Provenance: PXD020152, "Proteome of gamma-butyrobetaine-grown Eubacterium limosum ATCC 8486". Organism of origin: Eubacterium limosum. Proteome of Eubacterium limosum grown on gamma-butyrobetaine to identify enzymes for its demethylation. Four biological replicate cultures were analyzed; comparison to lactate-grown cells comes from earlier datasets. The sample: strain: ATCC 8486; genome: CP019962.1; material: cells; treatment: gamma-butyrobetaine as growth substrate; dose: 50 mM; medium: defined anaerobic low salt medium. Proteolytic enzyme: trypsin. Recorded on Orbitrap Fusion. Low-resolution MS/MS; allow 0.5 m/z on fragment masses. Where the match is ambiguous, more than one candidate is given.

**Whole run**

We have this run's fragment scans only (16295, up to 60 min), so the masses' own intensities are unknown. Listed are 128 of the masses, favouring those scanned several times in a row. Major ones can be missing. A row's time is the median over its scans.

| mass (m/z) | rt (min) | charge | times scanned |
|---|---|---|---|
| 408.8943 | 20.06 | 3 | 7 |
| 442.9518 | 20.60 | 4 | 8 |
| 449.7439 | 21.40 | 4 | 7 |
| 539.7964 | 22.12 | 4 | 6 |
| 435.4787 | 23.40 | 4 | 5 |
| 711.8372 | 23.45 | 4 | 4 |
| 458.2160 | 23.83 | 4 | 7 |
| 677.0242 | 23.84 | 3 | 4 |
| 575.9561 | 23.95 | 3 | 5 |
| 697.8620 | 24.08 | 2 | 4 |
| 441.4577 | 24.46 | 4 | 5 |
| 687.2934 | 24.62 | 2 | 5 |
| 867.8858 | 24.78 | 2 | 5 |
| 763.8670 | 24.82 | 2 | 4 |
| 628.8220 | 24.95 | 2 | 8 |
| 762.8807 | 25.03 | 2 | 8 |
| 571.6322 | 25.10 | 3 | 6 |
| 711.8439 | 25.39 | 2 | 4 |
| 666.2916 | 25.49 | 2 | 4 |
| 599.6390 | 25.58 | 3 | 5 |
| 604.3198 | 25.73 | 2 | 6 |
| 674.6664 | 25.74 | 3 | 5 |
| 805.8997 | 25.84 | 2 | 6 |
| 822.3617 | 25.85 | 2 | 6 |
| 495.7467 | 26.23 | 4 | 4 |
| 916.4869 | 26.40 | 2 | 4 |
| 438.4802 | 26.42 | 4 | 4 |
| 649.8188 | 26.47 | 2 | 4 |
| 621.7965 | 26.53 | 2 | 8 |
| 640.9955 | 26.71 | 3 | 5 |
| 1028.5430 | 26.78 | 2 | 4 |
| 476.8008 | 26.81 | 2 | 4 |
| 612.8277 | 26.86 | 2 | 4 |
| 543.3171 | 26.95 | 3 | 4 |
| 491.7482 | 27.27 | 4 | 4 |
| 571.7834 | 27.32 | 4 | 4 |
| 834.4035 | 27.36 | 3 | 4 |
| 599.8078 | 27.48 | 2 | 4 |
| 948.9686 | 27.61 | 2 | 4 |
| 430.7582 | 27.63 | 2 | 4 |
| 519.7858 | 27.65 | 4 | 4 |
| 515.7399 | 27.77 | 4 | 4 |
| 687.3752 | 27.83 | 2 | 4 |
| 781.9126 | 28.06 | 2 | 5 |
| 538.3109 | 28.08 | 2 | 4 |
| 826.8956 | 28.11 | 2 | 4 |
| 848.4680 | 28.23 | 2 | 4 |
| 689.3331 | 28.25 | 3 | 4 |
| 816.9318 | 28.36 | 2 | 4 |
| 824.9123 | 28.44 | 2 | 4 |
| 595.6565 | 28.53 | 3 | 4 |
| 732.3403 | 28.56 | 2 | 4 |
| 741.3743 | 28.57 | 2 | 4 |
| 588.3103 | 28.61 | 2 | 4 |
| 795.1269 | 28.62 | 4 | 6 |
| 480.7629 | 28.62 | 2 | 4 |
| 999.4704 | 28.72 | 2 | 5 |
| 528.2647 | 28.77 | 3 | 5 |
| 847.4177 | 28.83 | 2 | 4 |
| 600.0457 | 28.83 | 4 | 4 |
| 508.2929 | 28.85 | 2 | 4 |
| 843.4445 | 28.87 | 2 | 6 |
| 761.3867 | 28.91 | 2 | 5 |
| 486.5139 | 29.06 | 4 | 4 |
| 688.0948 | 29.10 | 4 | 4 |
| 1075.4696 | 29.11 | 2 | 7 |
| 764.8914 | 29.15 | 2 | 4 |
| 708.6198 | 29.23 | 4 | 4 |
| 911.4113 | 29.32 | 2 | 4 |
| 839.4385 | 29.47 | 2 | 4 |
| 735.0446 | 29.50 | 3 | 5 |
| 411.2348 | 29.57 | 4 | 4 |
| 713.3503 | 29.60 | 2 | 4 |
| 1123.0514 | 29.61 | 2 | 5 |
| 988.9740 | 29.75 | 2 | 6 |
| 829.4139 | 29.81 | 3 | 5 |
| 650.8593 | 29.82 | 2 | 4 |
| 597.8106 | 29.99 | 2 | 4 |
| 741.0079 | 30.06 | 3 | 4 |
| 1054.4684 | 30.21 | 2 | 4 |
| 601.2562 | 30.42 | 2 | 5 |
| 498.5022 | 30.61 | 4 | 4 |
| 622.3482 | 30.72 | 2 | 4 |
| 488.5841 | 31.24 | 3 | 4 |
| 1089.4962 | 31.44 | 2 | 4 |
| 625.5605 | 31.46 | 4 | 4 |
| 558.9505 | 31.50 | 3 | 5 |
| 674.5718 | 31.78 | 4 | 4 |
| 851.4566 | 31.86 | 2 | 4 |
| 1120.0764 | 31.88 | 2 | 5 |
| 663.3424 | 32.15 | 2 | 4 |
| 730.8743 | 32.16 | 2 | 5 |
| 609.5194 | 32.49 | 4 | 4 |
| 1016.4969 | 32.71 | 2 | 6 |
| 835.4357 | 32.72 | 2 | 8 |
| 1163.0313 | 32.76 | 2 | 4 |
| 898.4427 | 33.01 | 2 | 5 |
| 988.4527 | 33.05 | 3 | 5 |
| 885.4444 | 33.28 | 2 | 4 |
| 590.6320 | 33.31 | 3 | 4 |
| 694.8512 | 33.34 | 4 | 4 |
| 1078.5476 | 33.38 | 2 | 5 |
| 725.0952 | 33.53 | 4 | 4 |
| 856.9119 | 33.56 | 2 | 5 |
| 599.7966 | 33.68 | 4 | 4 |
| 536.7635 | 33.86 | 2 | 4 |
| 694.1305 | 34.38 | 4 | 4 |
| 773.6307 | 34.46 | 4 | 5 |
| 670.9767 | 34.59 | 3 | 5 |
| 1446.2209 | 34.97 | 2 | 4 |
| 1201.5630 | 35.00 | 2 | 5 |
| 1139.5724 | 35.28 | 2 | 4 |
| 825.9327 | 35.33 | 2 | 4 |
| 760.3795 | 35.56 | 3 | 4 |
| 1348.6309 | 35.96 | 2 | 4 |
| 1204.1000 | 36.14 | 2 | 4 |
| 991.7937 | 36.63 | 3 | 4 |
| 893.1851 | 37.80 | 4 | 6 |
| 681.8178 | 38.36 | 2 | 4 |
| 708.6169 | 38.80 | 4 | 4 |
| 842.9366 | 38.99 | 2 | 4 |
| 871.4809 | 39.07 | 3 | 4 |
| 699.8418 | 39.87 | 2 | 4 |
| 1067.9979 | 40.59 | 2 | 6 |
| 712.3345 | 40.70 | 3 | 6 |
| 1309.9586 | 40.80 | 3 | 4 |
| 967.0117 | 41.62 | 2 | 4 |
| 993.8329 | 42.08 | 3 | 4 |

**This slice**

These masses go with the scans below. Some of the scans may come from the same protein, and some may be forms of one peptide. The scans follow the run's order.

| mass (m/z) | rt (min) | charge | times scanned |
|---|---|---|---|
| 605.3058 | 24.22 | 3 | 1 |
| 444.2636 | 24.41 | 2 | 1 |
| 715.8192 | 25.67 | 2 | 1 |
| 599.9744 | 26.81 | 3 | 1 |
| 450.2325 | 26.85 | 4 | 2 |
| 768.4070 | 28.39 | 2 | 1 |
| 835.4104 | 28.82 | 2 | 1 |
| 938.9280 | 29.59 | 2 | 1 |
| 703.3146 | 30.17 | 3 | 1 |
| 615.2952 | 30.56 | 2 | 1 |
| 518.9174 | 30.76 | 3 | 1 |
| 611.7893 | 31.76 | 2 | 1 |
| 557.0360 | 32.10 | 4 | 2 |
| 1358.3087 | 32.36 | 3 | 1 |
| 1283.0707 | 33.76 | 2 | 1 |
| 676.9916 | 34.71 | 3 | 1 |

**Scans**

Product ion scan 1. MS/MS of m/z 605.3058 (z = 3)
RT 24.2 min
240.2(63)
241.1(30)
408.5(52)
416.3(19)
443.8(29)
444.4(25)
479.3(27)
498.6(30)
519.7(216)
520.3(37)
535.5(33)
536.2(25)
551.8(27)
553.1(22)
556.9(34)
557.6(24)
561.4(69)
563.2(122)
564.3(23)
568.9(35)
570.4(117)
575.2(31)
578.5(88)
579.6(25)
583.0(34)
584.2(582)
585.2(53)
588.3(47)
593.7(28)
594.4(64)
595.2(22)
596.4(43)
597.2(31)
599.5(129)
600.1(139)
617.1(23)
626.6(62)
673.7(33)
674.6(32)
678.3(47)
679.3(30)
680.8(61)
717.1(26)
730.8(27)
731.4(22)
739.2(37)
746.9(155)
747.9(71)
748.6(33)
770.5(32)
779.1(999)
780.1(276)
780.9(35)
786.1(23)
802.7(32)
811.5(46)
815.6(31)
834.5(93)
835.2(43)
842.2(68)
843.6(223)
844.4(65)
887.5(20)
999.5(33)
Potential peptides: {"KEPLNM(ox)QAAHDFIGAR": "confident"}
From: Aldehyde ferredoxin oxidoreductase (B2M23_16025, A0AAC9W3R8)
Peaks accounted for: 416.3 -> y4; 563.2 -> y5 +F; 678.3 -> y6 +D; 815.6 -> y7 +H; 479.3 -> y9++ +AA; 779.1 -> y14++; 519.7 -> y14+++; 843.6 -> y15++ +E; 999.5 -> b9; 568.9 -> b10++ +H; 834.5 -> y15-H2O++; 240.2 -> b2-H2O; 599.5 -> prec-H2O+++

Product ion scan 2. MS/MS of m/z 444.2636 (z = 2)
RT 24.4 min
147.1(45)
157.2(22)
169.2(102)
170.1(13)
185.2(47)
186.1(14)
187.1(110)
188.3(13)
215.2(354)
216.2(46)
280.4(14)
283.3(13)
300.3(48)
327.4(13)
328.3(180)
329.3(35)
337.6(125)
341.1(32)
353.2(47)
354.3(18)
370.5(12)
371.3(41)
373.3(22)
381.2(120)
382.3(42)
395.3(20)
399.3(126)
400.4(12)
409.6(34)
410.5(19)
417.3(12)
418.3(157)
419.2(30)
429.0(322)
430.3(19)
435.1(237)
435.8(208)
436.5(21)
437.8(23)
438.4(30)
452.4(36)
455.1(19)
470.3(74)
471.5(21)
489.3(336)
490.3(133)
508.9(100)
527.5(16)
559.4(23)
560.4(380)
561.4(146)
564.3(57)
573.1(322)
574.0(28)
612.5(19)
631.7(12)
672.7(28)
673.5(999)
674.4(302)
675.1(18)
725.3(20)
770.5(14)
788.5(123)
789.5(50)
Potential peptides: {"VDLAAGTIK": "confident"}
From: Aldehyde ferredoxin oxidoreductase (B2M23_16025, A0AAC9W3R8)
Peaks accounted for: 147.1 -> y1 +K; 418.3 -> y4 +GTI; 489.3 -> y5 +A; 560.4 -> y6 +A; 673.5 -> y7 +L; 337.6 -> y7++; 788.5 -> y8 +D; 215.2 -> b2 +VD; 328.3 -> b3 +L; 399.3 -> b4 +A; 470.3 -> b5 +A; 381.2 -> b4-H2O; 452.4 -> b5-H2O; 187.1 -> a2; 300.3 -> a3; 371.3 -> a4; 435.1 -> prec-H2O++; 382.3 -> b4-H2O isotope; 419.2 -> y4 isotope; 490.3 -> y5 isotope; 561.4 -> y6 isotope; 674.4 -> y7 isotope; 789.5 -> y8 isotope

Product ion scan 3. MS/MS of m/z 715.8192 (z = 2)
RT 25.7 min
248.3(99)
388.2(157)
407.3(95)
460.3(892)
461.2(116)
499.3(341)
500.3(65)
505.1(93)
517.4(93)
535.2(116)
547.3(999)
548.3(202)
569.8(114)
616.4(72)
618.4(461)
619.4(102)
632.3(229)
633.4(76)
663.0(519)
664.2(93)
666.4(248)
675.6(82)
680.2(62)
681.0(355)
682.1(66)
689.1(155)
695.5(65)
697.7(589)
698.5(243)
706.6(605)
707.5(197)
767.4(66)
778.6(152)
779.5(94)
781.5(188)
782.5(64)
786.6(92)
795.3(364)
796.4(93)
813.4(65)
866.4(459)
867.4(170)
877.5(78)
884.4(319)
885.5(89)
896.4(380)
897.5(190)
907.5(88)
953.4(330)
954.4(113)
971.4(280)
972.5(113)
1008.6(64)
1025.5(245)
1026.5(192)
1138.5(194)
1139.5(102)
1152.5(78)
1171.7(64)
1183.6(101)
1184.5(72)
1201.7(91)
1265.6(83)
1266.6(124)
Potential peptides: {"EYLEDYASPDTK": "confident"}
From: [FeFe] hydrogenase H-cluster radical SAM maturase HydG (B2M23_09770, A0AAC9QUA7)
Peaks accounted for: 248.3 -> y2 +TK; 460.3 -> y4 +PD; 547.3 -> y5 +S; 618.4 -> y6 +A; 781.5 -> y7 +Y; 896.4 -> y8 +D; 1025.5 -> y9 +E; 1138.5 -> y10 +L; 569.8 -> y10++; 535.2 -> b4; 813.4 -> b6 +DY; 884.4 -> b7 +A; 971.4 -> b8 +S; 1183.6 -> b10 +PD; 388.2 -> b3-H2O; 517.4 -> b4-H2O; 632.3 -> b5-H2O; 795.3 -> b6-H2O; 866.4 -> b7-H2O; 953.4 -> b8-H2O; 1266.6 -> b11-H2O; 706.6 -> prec-H2O++; 461.2 -> y4 isotope; 548.3 -> y5 isotope; 619.4 -> y6 isotope; 633.4 -> b5-H2O isotope; 782.5 -> y7 isotope; 796.4 -> b6-H2O isotope; 867.4 -> b7-H2O isotope; 885.5 -> b7 isotope; 897.5 -> y8 isotope; 954.4 -> b8-H2O isotope; 972.5 -> b8 isotope; 1026.5 -> y9 isotope; 1139.5 -> y10 isotope; 1184.5 -> b10 isotope

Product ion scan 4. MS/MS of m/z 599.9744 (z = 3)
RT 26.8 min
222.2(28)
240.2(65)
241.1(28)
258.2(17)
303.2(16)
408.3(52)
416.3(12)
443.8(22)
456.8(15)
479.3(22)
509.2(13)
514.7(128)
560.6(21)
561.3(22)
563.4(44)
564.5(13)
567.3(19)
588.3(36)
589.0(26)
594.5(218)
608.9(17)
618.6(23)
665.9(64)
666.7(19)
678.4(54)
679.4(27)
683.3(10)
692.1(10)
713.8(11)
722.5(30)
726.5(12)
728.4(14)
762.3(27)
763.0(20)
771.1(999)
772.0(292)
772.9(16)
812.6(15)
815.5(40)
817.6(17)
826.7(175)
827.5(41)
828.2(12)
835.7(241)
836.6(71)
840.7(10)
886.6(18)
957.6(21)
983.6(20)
Compared with scan 1, the neutral mass is about 15.99 Da lighter. Shared peaks include that scan's y5, y6, y7 and y9++. Moved by the same mass, divided by the ion's charge: that scan's b9 to 983.6, y14++ to 771.1, y14+++ to 514.7, y15++ to 835.7.
Potential peptides: {"KEPLNMQAAHDFIGAR": "confident"}
From: Aldehyde ferredoxin oxidoreductase (B2M23_16025, A0AAC9W3R8)
Peaks accounted for: 563.4 -> y5; 678.4 -> y6 +D; 815.5 -> y7 +H; 408.3 -> y7++; 443.8 -> y8++ +A; 957.6 -> y9 +A; 479.3 -> y9++; 665.9 -> y12++ +NMQ; 722.5 -> y13++ +L; 771.1 -> y14++ +P; 514.7 -> y14+++; 835.7 -> y15++ +E; 983.6 -> b9; 618.6 -> b11++ +HD; 826.7 -> y15-H2O++; 240.2 -> b2-H2O; 564.5 -> y5 isotope; 679.4 -> y6 isotope

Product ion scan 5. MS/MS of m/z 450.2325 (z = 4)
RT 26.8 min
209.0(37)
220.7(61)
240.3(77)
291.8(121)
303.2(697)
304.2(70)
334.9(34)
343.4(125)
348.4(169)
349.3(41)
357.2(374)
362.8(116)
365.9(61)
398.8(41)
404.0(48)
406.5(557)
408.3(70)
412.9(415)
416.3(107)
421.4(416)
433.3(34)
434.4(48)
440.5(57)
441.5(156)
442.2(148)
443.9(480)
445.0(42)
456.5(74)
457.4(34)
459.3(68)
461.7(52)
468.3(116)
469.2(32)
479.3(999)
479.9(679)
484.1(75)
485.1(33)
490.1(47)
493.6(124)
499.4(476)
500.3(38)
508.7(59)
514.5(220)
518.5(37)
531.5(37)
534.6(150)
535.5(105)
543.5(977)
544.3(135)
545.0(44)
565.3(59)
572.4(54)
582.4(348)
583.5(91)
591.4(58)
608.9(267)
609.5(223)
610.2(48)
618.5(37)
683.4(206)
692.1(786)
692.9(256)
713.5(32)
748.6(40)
Same neutral mass as scan 4, at another charge and at about the same time. The peaks in common include scan 4's b11++, y8++, y9++ and y14+++.
Potential peptides: {"KEPLNMQAAHDFIGAR": "confident"}
From: Aldehyde ferredoxin oxidoreductase (B2M23_16025, A0AAC9W3R8)
Peaks accounted for: 303.2 -> y3 +GAR; 416.3 -> y4 +I; 443.9 -> y8++; 479.3 -> y9++ +A; 543.5 -> y10++ +Q; 362.8 -> y10+++; 608.9 -> y11++ +M; 406.5 -> y11+++; 514.5 -> y14+++ +PLN; 468.3 -> b4; 582.4 -> b5 +N; 291.8 -> b5++; 357.2 -> b6++ +M; 421.4 -> b7++ +Q; 618.5 -> b11++; 412.9 -> b11+++; 692.1 -> b12++ +F; 499.4 -> b13+++ +I; 469.2 -> b4 isotope; 583.5 -> b5 isotope

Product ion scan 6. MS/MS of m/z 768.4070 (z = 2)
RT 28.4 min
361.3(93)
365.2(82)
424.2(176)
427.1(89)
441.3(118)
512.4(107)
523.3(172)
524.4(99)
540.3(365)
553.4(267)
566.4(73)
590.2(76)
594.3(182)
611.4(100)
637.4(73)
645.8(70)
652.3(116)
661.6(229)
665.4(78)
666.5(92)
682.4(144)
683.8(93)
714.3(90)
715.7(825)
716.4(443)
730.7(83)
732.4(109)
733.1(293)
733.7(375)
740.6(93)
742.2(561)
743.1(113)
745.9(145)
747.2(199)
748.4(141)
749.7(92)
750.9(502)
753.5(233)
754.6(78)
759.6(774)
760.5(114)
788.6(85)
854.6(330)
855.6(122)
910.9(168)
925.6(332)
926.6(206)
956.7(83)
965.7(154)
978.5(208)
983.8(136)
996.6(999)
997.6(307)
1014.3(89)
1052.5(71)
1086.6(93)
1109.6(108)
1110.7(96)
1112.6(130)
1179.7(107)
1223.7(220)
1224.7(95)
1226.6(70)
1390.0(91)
Potential peptides: {"VNVNIAATTVENYK": "confident"}
From: [FeFe] hydrogenase H-cluster radical SAM maturase HydG (B2M23_09770, A0AAC9QUA7)
Peaks accounted for: 424.2 -> y3 +NYK; 553.4 -> y4 +E; 652.3 -> y5 +V; 753.5 -> y6 +T; 854.6 -> y7 +T; 925.6 -> y8 +A; 996.6 -> y9 +A; 1109.6 -> y10 +I; 1223.7 -> y11 +N; 540.3 -> b5; 611.4 -> b6 +A; 682.4 -> b7 +A; 1112.6 -> b11; 1226.6 -> b12 +N; 978.5 -> y9-H2O; 594.3 -> b6-NH3; 665.4 -> b7-NH3; 965.7 -> b10-H2O; 512.4 -> a5; 759.6 -> prec-H2O++; 754.6 -> y6 isotope; 855.6 -> y7 isotope; 926.6 -> y8 isotope; 997.6 -> y9 isotope; 1110.7 -> y10 isotope; 1224.7 -> y11 isotope

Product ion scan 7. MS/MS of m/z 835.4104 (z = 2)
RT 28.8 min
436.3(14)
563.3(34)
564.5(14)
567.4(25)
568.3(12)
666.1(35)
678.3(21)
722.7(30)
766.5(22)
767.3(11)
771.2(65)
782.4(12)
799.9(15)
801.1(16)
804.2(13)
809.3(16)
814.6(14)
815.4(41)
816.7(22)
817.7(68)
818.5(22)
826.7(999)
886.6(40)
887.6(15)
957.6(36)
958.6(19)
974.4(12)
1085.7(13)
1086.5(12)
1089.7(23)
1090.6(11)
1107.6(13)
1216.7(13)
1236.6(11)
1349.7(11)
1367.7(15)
Compared with scan 4, this peptide measures about 128.10 Da lighter. Shared peaks include scan 4's y5, y6, y7, y9, y12++, y13++ and y14++.
Potential peptides: {"EPLNMQAAHDFIGAR": "confident"}
From: Aldehyde ferredoxin oxidoreductase (B2M23_16025, A0AAC9W3R8)
Peaks accounted for: 563.3 -> y5; 678.3 -> y6 +D; 815.4 -> y7 +H; 886.6 -> y8 +A; 957.6 -> y9 +A; 666.1 -> y12++ +NMQ; 722.7 -> y13++ +L; 771.2 -> y14++ +P; 1107.6 -> b10; 1367.7 -> b12 +FI; 567.4 -> b5-H2O; 766.5 -> b7-H2O; 1089.7 -> b10-H2O; 1349.7 -> b12-H2O; 826.7 -> prec-H2O++; 887.6 -> y8 isotope; 958.6 -> y9 isotope

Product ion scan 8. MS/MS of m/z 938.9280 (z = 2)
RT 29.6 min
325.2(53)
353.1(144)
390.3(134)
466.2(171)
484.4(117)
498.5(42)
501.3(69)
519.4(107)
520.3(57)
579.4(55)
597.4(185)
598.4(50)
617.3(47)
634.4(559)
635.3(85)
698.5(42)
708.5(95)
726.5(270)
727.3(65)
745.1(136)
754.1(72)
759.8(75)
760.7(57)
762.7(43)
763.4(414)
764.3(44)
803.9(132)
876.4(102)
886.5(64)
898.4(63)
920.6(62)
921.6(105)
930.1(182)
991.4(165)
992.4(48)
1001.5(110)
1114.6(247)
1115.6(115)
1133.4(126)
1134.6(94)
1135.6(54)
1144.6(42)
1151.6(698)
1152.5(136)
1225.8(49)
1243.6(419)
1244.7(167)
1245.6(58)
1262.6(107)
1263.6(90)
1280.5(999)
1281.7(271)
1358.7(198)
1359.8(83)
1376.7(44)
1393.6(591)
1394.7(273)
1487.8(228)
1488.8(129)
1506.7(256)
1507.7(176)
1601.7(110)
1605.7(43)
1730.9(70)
Potential peptides: {"EAAVLLEC(cam)DLEDENEK": "confident"}
From: [FeFe] hydrogenase H-cluster radical SAM maturase HydG (B2M23_09770, A0AAC9QUA7)
Peaks accounted for: 390.3 -> y3 +NEK; 519.4 -> y4 +E; 634.4 -> y5 +D; 763.4 -> y6 +E; 876.4 -> y7 +L; 991.4 -> y8 +D; 1151.6 -> y9 +C(cam); 1280.5 -> y10 +E; 1393.6 -> y11 +L; 1506.7 -> y12 +L; 754.1 -> y12++; 1605.7 -> y13 +V; 484.4 -> b5; 597.4 -> b6 +L; 726.5 -> b7 +E; 886.5 -> b8 +C(cam); 1001.5 -> b9 +D; 1114.6 -> b10 +L; 1243.6 -> b11 +E; 1358.7 -> b12 +D; 1487.8 -> b13 +E; 1601.7 -> b14 +N; 501.3 -> y4-H2O; 617.3 -> y5-NH3; 1262.6 -> y10-H2O; 1376.7 -> y11-NH3; 745.1 -> y12-H2O++; 353.1 -> b4-H2O; 466.2 -> b5-H2O; 579.4 -> b6-H2O; 708.5 -> b7-H2O; 698.5 -> a7; 930.1 -> prec-H2O++; 598.4 -> b6 isotope; 635.3 -> y5 isotope; 727.3 -> b7 isotope; 764.3 -> y6 isotope; 992.4 -> y8 isotope; 1115.6 -> b10 isotope; 1152.5 -> y9 isotope; 1244.7 -> b11 isotope; 1263.6 -> y10-H2O isotope; 1281.7 -> y10 isotope; 1359.8 -> b12 isotope; 1394.7 -> y11 isotope; 1507.7 -> y12 isotope

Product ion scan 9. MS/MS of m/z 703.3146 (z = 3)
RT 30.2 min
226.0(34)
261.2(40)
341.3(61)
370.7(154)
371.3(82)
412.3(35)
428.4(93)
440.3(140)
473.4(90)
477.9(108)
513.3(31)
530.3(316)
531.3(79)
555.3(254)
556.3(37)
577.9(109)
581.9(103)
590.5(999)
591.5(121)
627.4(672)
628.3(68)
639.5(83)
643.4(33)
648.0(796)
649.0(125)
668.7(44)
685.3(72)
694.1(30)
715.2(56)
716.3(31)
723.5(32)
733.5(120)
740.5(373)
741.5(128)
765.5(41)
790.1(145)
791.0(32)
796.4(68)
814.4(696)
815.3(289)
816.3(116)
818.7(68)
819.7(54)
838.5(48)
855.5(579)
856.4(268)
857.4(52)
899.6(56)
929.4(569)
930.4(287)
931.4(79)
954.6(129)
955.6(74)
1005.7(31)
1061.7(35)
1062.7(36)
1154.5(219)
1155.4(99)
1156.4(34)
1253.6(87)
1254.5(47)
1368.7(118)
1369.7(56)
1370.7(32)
Potential peptides: {"YFC(cam)DEVDPQVDPLGPDNK": "confident"}
From: Aldehyde ferredoxin oxidoreductase (B2M23_16025, A0AAC9W3R8)
Peaks accounted for: 261.2 -> y2 +NK; 473.4 -> y4 +PD; 530.3 -> y5 +G; 643.4 -> y6 +L; 740.5 -> y7 +P; 370.7 -> y7++; 855.5 -> y8 +D; 428.4 -> y8++; 954.6 -> y9 +V; 477.9 -> y9++; 590.5 -> y11++ +PQ; 648.0 -> y12++ +D; 899.6 -> y16++; 715.2 -> b5; 814.4 -> b6 +V; 929.4 -> b7 +D; 1154.5 -> b9 +PQ; 577.9 -> b9++; 1253.6 -> b10 +V; 627.4 -> b10++; 1368.7 -> b11 +D; 733.5 -> b12++ +P; 790.1 -> b13++ +L; 513.3 -> y5-NH3; 723.5 -> y7-NH3; 838.5 -> y8-NH3; 796.4 -> b6-H2O; 531.3 -> y5 isotope; 716.3 -> b5 isotope; 741.5 -> y7 isotope; 815.3 -> b6 isotope; 856.4 -> y8 isotope; 930.4 -> b7 isotope; 955.6 -> y9 isotope; 1155.4 -> b9 isotope; 1254.5 -> b10 isotope; 1369.7 -> b11 isotope

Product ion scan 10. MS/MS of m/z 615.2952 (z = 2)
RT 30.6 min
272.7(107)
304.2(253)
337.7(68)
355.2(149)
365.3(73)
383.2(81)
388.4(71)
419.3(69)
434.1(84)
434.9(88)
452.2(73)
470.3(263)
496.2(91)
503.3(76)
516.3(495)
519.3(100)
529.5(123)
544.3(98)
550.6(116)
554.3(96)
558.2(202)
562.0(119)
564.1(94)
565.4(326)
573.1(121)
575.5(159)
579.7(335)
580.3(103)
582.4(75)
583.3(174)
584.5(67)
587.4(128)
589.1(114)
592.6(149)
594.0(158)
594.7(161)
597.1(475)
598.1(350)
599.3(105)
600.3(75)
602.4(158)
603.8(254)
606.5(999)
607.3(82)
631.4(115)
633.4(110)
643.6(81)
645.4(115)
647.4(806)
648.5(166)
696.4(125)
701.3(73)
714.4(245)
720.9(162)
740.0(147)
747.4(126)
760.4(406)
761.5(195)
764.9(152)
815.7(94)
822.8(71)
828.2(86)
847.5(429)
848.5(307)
Potential peptides: {"N(deam)GPLSIMPDER": "probable"}
From: Stage 0 sporulation protein A homolog (B2M23_14090, A0AAC9W3T0)
Peaks accounted for: 304.2 -> y2 +ER; 419.3 -> y3 +D; 516.3 -> y4 +P; 647.4 -> y5 +M; 760.4 -> y6 +I; 847.5 -> y7 +S; 529.5 -> y9++ +PL; 383.2 -> b4; 470.3 -> b5 +S; 583.3 -> b6 +I; 714.4 -> b7 +M; 365.3 -> b4-H2O; 452.2 -> b5-H2O; 696.4 -> b7-H2O; 355.2 -> a4; 606.5 -> prec-H2O++; 584.5 -> b6 isotope; 648.5 -> y5 isotope; 761.5 -> y6 isotope

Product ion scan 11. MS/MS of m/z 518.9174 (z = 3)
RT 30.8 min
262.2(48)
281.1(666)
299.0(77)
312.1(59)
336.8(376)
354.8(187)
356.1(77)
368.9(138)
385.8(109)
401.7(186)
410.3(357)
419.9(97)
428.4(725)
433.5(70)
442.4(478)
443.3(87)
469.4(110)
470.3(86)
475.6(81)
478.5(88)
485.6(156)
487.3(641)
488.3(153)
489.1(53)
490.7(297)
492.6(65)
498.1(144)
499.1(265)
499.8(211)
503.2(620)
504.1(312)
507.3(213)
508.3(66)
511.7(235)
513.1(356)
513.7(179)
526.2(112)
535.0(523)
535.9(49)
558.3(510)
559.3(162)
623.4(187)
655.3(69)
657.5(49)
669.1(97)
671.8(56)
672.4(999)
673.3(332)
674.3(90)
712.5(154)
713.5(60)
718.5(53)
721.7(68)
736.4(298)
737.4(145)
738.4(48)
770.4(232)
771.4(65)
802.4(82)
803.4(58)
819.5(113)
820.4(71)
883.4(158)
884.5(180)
Potential peptides: {"IQHEDIFNAMHSI": "confident"}
From: UPF0237 protein B2M23_19305 (B2M23_19305, A0A0U2WTL1)
Peaks accounted for: 356.1 -> y3 +HSI; 487.3 -> y4 +M; 558.3 -> y5 +A; 672.4 -> y6 +N; 336.8 -> y6++; 819.5 -> y7 +F; 410.3 -> y7++; 657.5 -> y11++; 623.4 -> b5; 312.1 -> b5++; 736.4 -> b6 +I; 368.9 -> b6++; 883.4 -> b7 +F; 442.4 -> b7++; 535.0 -> b9++ +NA; 669.1 -> b11++ +MH; 655.3 -> y6-NH3; 802.4 -> y7-NH3; 718.5 -> b6-H2O; 712.5 -> b12++ or y12-H2O++; 513.1 -> prec-H2O+++; 488.3 -> y4 isotope; 559.3 -> y5 isotope; 673.3 -> y6 isotope; 737.4 -> b6 isotope; 820.4 -> y7 isotope

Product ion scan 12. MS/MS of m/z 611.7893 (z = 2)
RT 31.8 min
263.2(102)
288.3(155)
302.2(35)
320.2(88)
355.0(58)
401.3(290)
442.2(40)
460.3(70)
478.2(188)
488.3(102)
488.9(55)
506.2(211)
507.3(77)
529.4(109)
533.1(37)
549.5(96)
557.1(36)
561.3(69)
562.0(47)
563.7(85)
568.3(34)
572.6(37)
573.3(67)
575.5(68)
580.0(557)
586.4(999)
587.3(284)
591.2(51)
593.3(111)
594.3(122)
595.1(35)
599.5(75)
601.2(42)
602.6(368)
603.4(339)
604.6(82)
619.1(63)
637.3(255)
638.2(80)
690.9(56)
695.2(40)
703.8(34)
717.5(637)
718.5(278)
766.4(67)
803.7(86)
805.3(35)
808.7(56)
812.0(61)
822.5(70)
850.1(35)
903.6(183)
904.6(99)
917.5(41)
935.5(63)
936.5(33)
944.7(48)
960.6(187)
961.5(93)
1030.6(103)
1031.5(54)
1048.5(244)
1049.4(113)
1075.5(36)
Potential peptides: {"M(ox)N(deam)GWMGQLIR": "confident"}
From: Aldehyde ferredoxin oxidoreductase (B2M23_16025, A0AAC9W3R8)
Peaks accounted for: 288.3 -> y2 +IR; 401.3 -> y3 +L; 529.4 -> y4 +Q; 586.4 -> y5 +G; 717.5 -> y6 +M; 903.6 -> y7 +W; 960.6 -> y8 +G; 1075.5 -> y9 +N(deam); 263.2 -> b2 +M(ox)N(deam); 320.2 -> b3 +G; 506.2 -> b4 +W; 637.3 -> b5 +M; 935.5 -> b8 +GQL; 1048.5 -> b9 +I; 302.2 -> b3-H2O; 488.3 -> b4-H2O; 805.3 -> b7-NH3; 917.5 -> b8-H2O; 1030.6 -> b9-H2O; 478.2 -> a4; 602.6 -> prec-H2O++; 507.3 -> b4 isotope; 587.3 -> y5 isotope; 638.2 -> b5 isotope; 718.5 -> y6 isotope; 904.6 -> y7 isotope; 936.5 -> b8 isotope; 961.5 -> y8 isotope; 1049.4 -> b9 isotope

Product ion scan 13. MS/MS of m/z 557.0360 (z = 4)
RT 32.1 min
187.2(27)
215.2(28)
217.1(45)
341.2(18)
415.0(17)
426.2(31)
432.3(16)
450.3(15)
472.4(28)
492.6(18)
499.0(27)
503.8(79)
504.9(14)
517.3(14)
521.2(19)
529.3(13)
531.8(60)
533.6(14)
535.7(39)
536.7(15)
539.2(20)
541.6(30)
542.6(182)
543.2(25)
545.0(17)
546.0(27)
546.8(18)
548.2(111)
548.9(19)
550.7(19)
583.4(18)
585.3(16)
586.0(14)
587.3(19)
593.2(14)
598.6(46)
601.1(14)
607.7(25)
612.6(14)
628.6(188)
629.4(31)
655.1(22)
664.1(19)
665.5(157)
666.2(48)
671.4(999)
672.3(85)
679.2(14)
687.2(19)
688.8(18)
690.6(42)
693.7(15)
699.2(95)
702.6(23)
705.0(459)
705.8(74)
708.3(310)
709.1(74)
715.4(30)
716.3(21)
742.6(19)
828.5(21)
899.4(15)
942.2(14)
Potential peptides: {"LTQEEIRDEVIALQDMGHK": "confident"}
From: [FeFe] hydrogenase H-cluster radical SAM maturase HydG (B2M23_09770, A0AAC9QUA7)
Peaks accounted for: 715.4 -> y6; 828.5 -> y7 +L; 542.6 -> y14+++; 628.6 -> y16+++ +EE; 671.4 -> y17+++ +Q; 705.0 -> y18+++ +T; 215.2 -> b2 +LT; 607.7 -> b10++; 598.6 -> b10-H2O++; 655.1 -> b11-H2O++; 690.6 -> b12-H2O++; 187.2 -> a2; 665.5 -> y17-H2O+++ or y17-NH3+++

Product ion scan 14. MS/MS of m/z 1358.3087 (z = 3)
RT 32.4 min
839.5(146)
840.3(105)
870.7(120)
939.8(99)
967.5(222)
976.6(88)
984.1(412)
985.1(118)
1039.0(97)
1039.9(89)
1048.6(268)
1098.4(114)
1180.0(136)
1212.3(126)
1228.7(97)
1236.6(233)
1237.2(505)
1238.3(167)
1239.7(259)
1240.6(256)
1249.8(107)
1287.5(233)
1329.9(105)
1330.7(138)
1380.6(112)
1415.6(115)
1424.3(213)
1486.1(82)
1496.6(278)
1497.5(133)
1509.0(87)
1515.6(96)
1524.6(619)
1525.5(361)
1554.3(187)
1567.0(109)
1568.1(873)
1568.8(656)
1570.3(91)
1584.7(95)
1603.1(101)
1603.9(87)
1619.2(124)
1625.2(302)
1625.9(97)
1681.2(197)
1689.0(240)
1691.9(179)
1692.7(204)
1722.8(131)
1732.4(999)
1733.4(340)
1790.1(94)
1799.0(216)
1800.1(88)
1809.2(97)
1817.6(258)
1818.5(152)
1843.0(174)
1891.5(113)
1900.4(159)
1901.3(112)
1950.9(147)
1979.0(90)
Potential peptides: {"VLDLGISQISGGSSTSVGGYVEPEKEEDNSAQFDVSDTR": "probable"}
From: [FeFe] hydrogenase H-cluster radical SAM maturase HydG (B2M23_09770, A0AAC9QUA7)
Peaks accounted for: 839.5 -> y7; 967.5 -> y8 +Q; 1239.7 -> y11 +NSA; 984.1 -> y17++; 1048.6 -> y18++ +E; 1098.4 -> y19++ +V; 1180.0 -> y20++ +Y; 1236.6 -> y22++ +GG; 1329.9 -> y24++ +SV; 1380.6 -> y25++ +T; 1524.6 -> y29++; 1568.1 -> y30++ +S; 1584.7 -> b17-NH3; 1722.8 -> y15-H2O or y33-H2O++

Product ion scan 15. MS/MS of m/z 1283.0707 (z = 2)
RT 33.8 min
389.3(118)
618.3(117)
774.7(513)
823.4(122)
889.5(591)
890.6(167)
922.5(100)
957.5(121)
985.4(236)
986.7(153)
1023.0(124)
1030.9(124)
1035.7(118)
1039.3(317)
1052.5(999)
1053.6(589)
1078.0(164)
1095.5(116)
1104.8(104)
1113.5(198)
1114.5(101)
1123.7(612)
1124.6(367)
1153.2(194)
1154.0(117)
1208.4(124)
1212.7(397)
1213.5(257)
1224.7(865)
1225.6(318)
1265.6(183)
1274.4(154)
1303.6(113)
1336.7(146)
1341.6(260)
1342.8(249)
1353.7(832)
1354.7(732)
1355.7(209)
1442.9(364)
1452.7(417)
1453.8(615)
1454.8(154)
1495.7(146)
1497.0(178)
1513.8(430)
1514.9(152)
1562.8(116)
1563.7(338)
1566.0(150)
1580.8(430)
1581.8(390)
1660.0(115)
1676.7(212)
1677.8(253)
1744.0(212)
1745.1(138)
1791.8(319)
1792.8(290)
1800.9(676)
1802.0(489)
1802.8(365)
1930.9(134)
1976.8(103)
Potential peptides: {"MELDFEGYQVETAYDGQEAIEK": "confident"}
From: Stage 0 sporulation protein A homolog (B2M23_14090, A0AAC9W3T0)
Peaks accounted for: 389.3 -> y3 +IEK; 774.7 -> y7; 889.5 -> y8 +D; 1052.5 -> y9 +Y; 1123.7 -> y10 +A; 1224.7 -> y11 +T; 1353.7 -> y12 +E; 1452.7 -> y13 +V; 1580.8 -> y14 +Q; 1744.0 -> y15 +Y; 1800.9 -> y16 +G; 1039.3 -> y18++ +FE; 1153.2 -> y20++ +LD; 985.4 -> b8; 1113.5 -> b9 +Q; 1212.7 -> b10 +V; 1341.6 -> b11 +E; 1442.9 -> b12 +T; 1513.8 -> b13 +A; 1676.7 -> b14 +Y; 1791.8 -> b15 +D; 1976.8 -> b17 +GQ; 1336.7 -> y12-NH3; 1562.8 -> y14-H2O; 618.3 -> b5-H2O; 1095.5 -> b9-H2O; 1495.7 -> b13-H2O; 957.5 -> a8; 1274.4 -> prec-H2O++; 890.6 -> y8 isotope; 1053.6 -> y9 isotope; 1114.5 -> b9 isotope; 1124.6 -> y10 isotope; 1213.5 -> b10 isotope; 1225.6 -> y11 isotope; 1354.7 -> y12 isotope; 1514.9 -> b13 isotope; 1581.8 -> y14 isotope; 1677.8 -> b14 isotope; 1745.1 -> y15 isotope; 1792.8 -> b15 isotope; 1802.0 -> y16 isotope

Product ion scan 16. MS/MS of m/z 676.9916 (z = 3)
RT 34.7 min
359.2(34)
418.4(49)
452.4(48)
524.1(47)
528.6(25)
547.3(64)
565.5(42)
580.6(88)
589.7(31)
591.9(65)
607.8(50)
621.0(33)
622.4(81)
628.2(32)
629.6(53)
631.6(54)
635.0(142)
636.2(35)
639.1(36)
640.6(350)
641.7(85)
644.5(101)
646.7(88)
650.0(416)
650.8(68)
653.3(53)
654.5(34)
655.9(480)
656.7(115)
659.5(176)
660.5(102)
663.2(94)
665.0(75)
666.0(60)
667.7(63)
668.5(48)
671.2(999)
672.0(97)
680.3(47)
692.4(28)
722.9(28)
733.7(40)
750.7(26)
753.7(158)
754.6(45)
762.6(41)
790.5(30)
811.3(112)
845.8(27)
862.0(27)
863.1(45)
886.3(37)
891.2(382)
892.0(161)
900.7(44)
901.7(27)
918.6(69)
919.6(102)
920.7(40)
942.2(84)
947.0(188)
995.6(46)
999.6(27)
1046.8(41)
Potential peptides: {"M(ox)TC(cam)DFAQLKEELEALSK": "confident"}
From: UPF0237 protein B2M23_19305 (B2M23_19305, A0A0U2WTL1)
Peaks accounted for: 418.4 -> y4; 918.6 -> y8; 580.6 -> y10++ +LK; 644.5 -> y11++ +Q; 753.7 -> y13++ +FA; 811.3 -> y14++ +D; 891.2 -> y15++ +C(cam); 621.0 -> b10++; 653.3 -> b5-H2O

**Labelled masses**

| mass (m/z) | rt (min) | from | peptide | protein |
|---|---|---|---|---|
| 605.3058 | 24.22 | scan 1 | KEPLNM(ox)QAAHDFIGAR | Aldehyde ferredoxin oxidoreductase (A0AAC9W3R8) |
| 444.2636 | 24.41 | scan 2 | VDLAAGTIK | Aldehyde ferredoxin oxidoreductase (A0AAC9W3R8) |
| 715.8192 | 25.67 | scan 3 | EYLEDYASPDTK | [FeFe] hydrogenase H-cluster radical SAM maturase HydG (A0AAC9QUA7) |
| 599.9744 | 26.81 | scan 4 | KEPLNMQAAHDFIGAR | Aldehyde ferredoxin oxidoreductase (A0AAC9W3R8) |
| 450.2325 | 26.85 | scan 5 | KEPLNMQAAHDFIGAR | Aldehyde ferredoxin oxidoreductase (A0AAC9W3R8) |
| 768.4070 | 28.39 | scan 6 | VNVNIAATTVENYK | [FeFe] hydrogenase H-cluster radical SAM maturase HydG (A0AAC9QUA7) |
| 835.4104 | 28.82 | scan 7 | EPLNMQAAHDFIGAR | Aldehyde ferredoxin oxidoreductase (A0AAC9W3R8) |
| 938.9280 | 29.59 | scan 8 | EAAVLLEC(cam)DLEDENEK | [FeFe] hydrogenase H-cluster radical SAM maturase HydG (A0AAC9QUA7) |
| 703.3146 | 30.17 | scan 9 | YFC(cam)DEVDPQVDPLGPDNK | Aldehyde ferredoxin oxidoreductase (A0AAC9W3R8) |
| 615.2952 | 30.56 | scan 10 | N(deam)GPLSIMPDER | Stage 0 sporulation protein A homolog (A0AAC9W3T0) |
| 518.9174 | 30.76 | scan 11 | IQHEDIFNAMHSI | UPF0237 protein B2M23_19305 (A0A0U2WTL1) |
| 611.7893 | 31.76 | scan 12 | M(ox)N(deam)GWMGQLIR | Aldehyde ferredoxin oxidoreductase (A0AAC9W3R8) |
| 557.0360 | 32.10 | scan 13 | LTQEEIRDEVIALQDMGHK | [FeFe] hydrogenase H-cluster radical SAM maturase HydG (A0AAC9QUA7) |
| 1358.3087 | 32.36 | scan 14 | VLDLGISQISGGSSTSVGGYVEPEKEEDNSAQFDVSDTR | [FeFe] hydrogenase H-cluster radical SAM maturase HydG (A0AAC9QUA7) |
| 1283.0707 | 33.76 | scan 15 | MELDFEGYQVETAYDGQEAIEK | Stage 0 sporulation protein A homolog (A0AAC9W3T0) |
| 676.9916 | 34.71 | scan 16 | M(ox)TC(cam)DFAQLKEELEALSK | UPF0237 protein B2M23_19305 (A0A0U2WTL1) |

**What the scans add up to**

- Scans 1, 2, 4, 5, 7, 9 and 12: 5 peptides of Aldehyde ferredoxin oxidoreductase (B2M23_16025, A0AAC9W3R8). These scans cover residues 1-35 and 41-58 of its 598 residues.
- Scans 3, 6, 8, 13 and 14: 5 peptides of [FeFe] hydrogenase H-cluster radical SAM maturase HydG (B2M23_09770, A0AAC9QUA7). These scans cover residues 52-67, 117-135, 173-186, 329-367 and 422-433 of its 472 residues.
- Scans 10 and 15: 2 peptides of Stage 0 sporulation protein A homolog (B2M23_14090, A0AAC9W3T0). These scans cover residues 20-41 and 135-145 of its 228 residues.
- Scans 11 and 16: 2 peptides of UPF0237 protein B2M23_19305 (B2M23_19305, A0A0U2WTL1). These scans cover residues 53-69 and 77-89 of its 89 residues.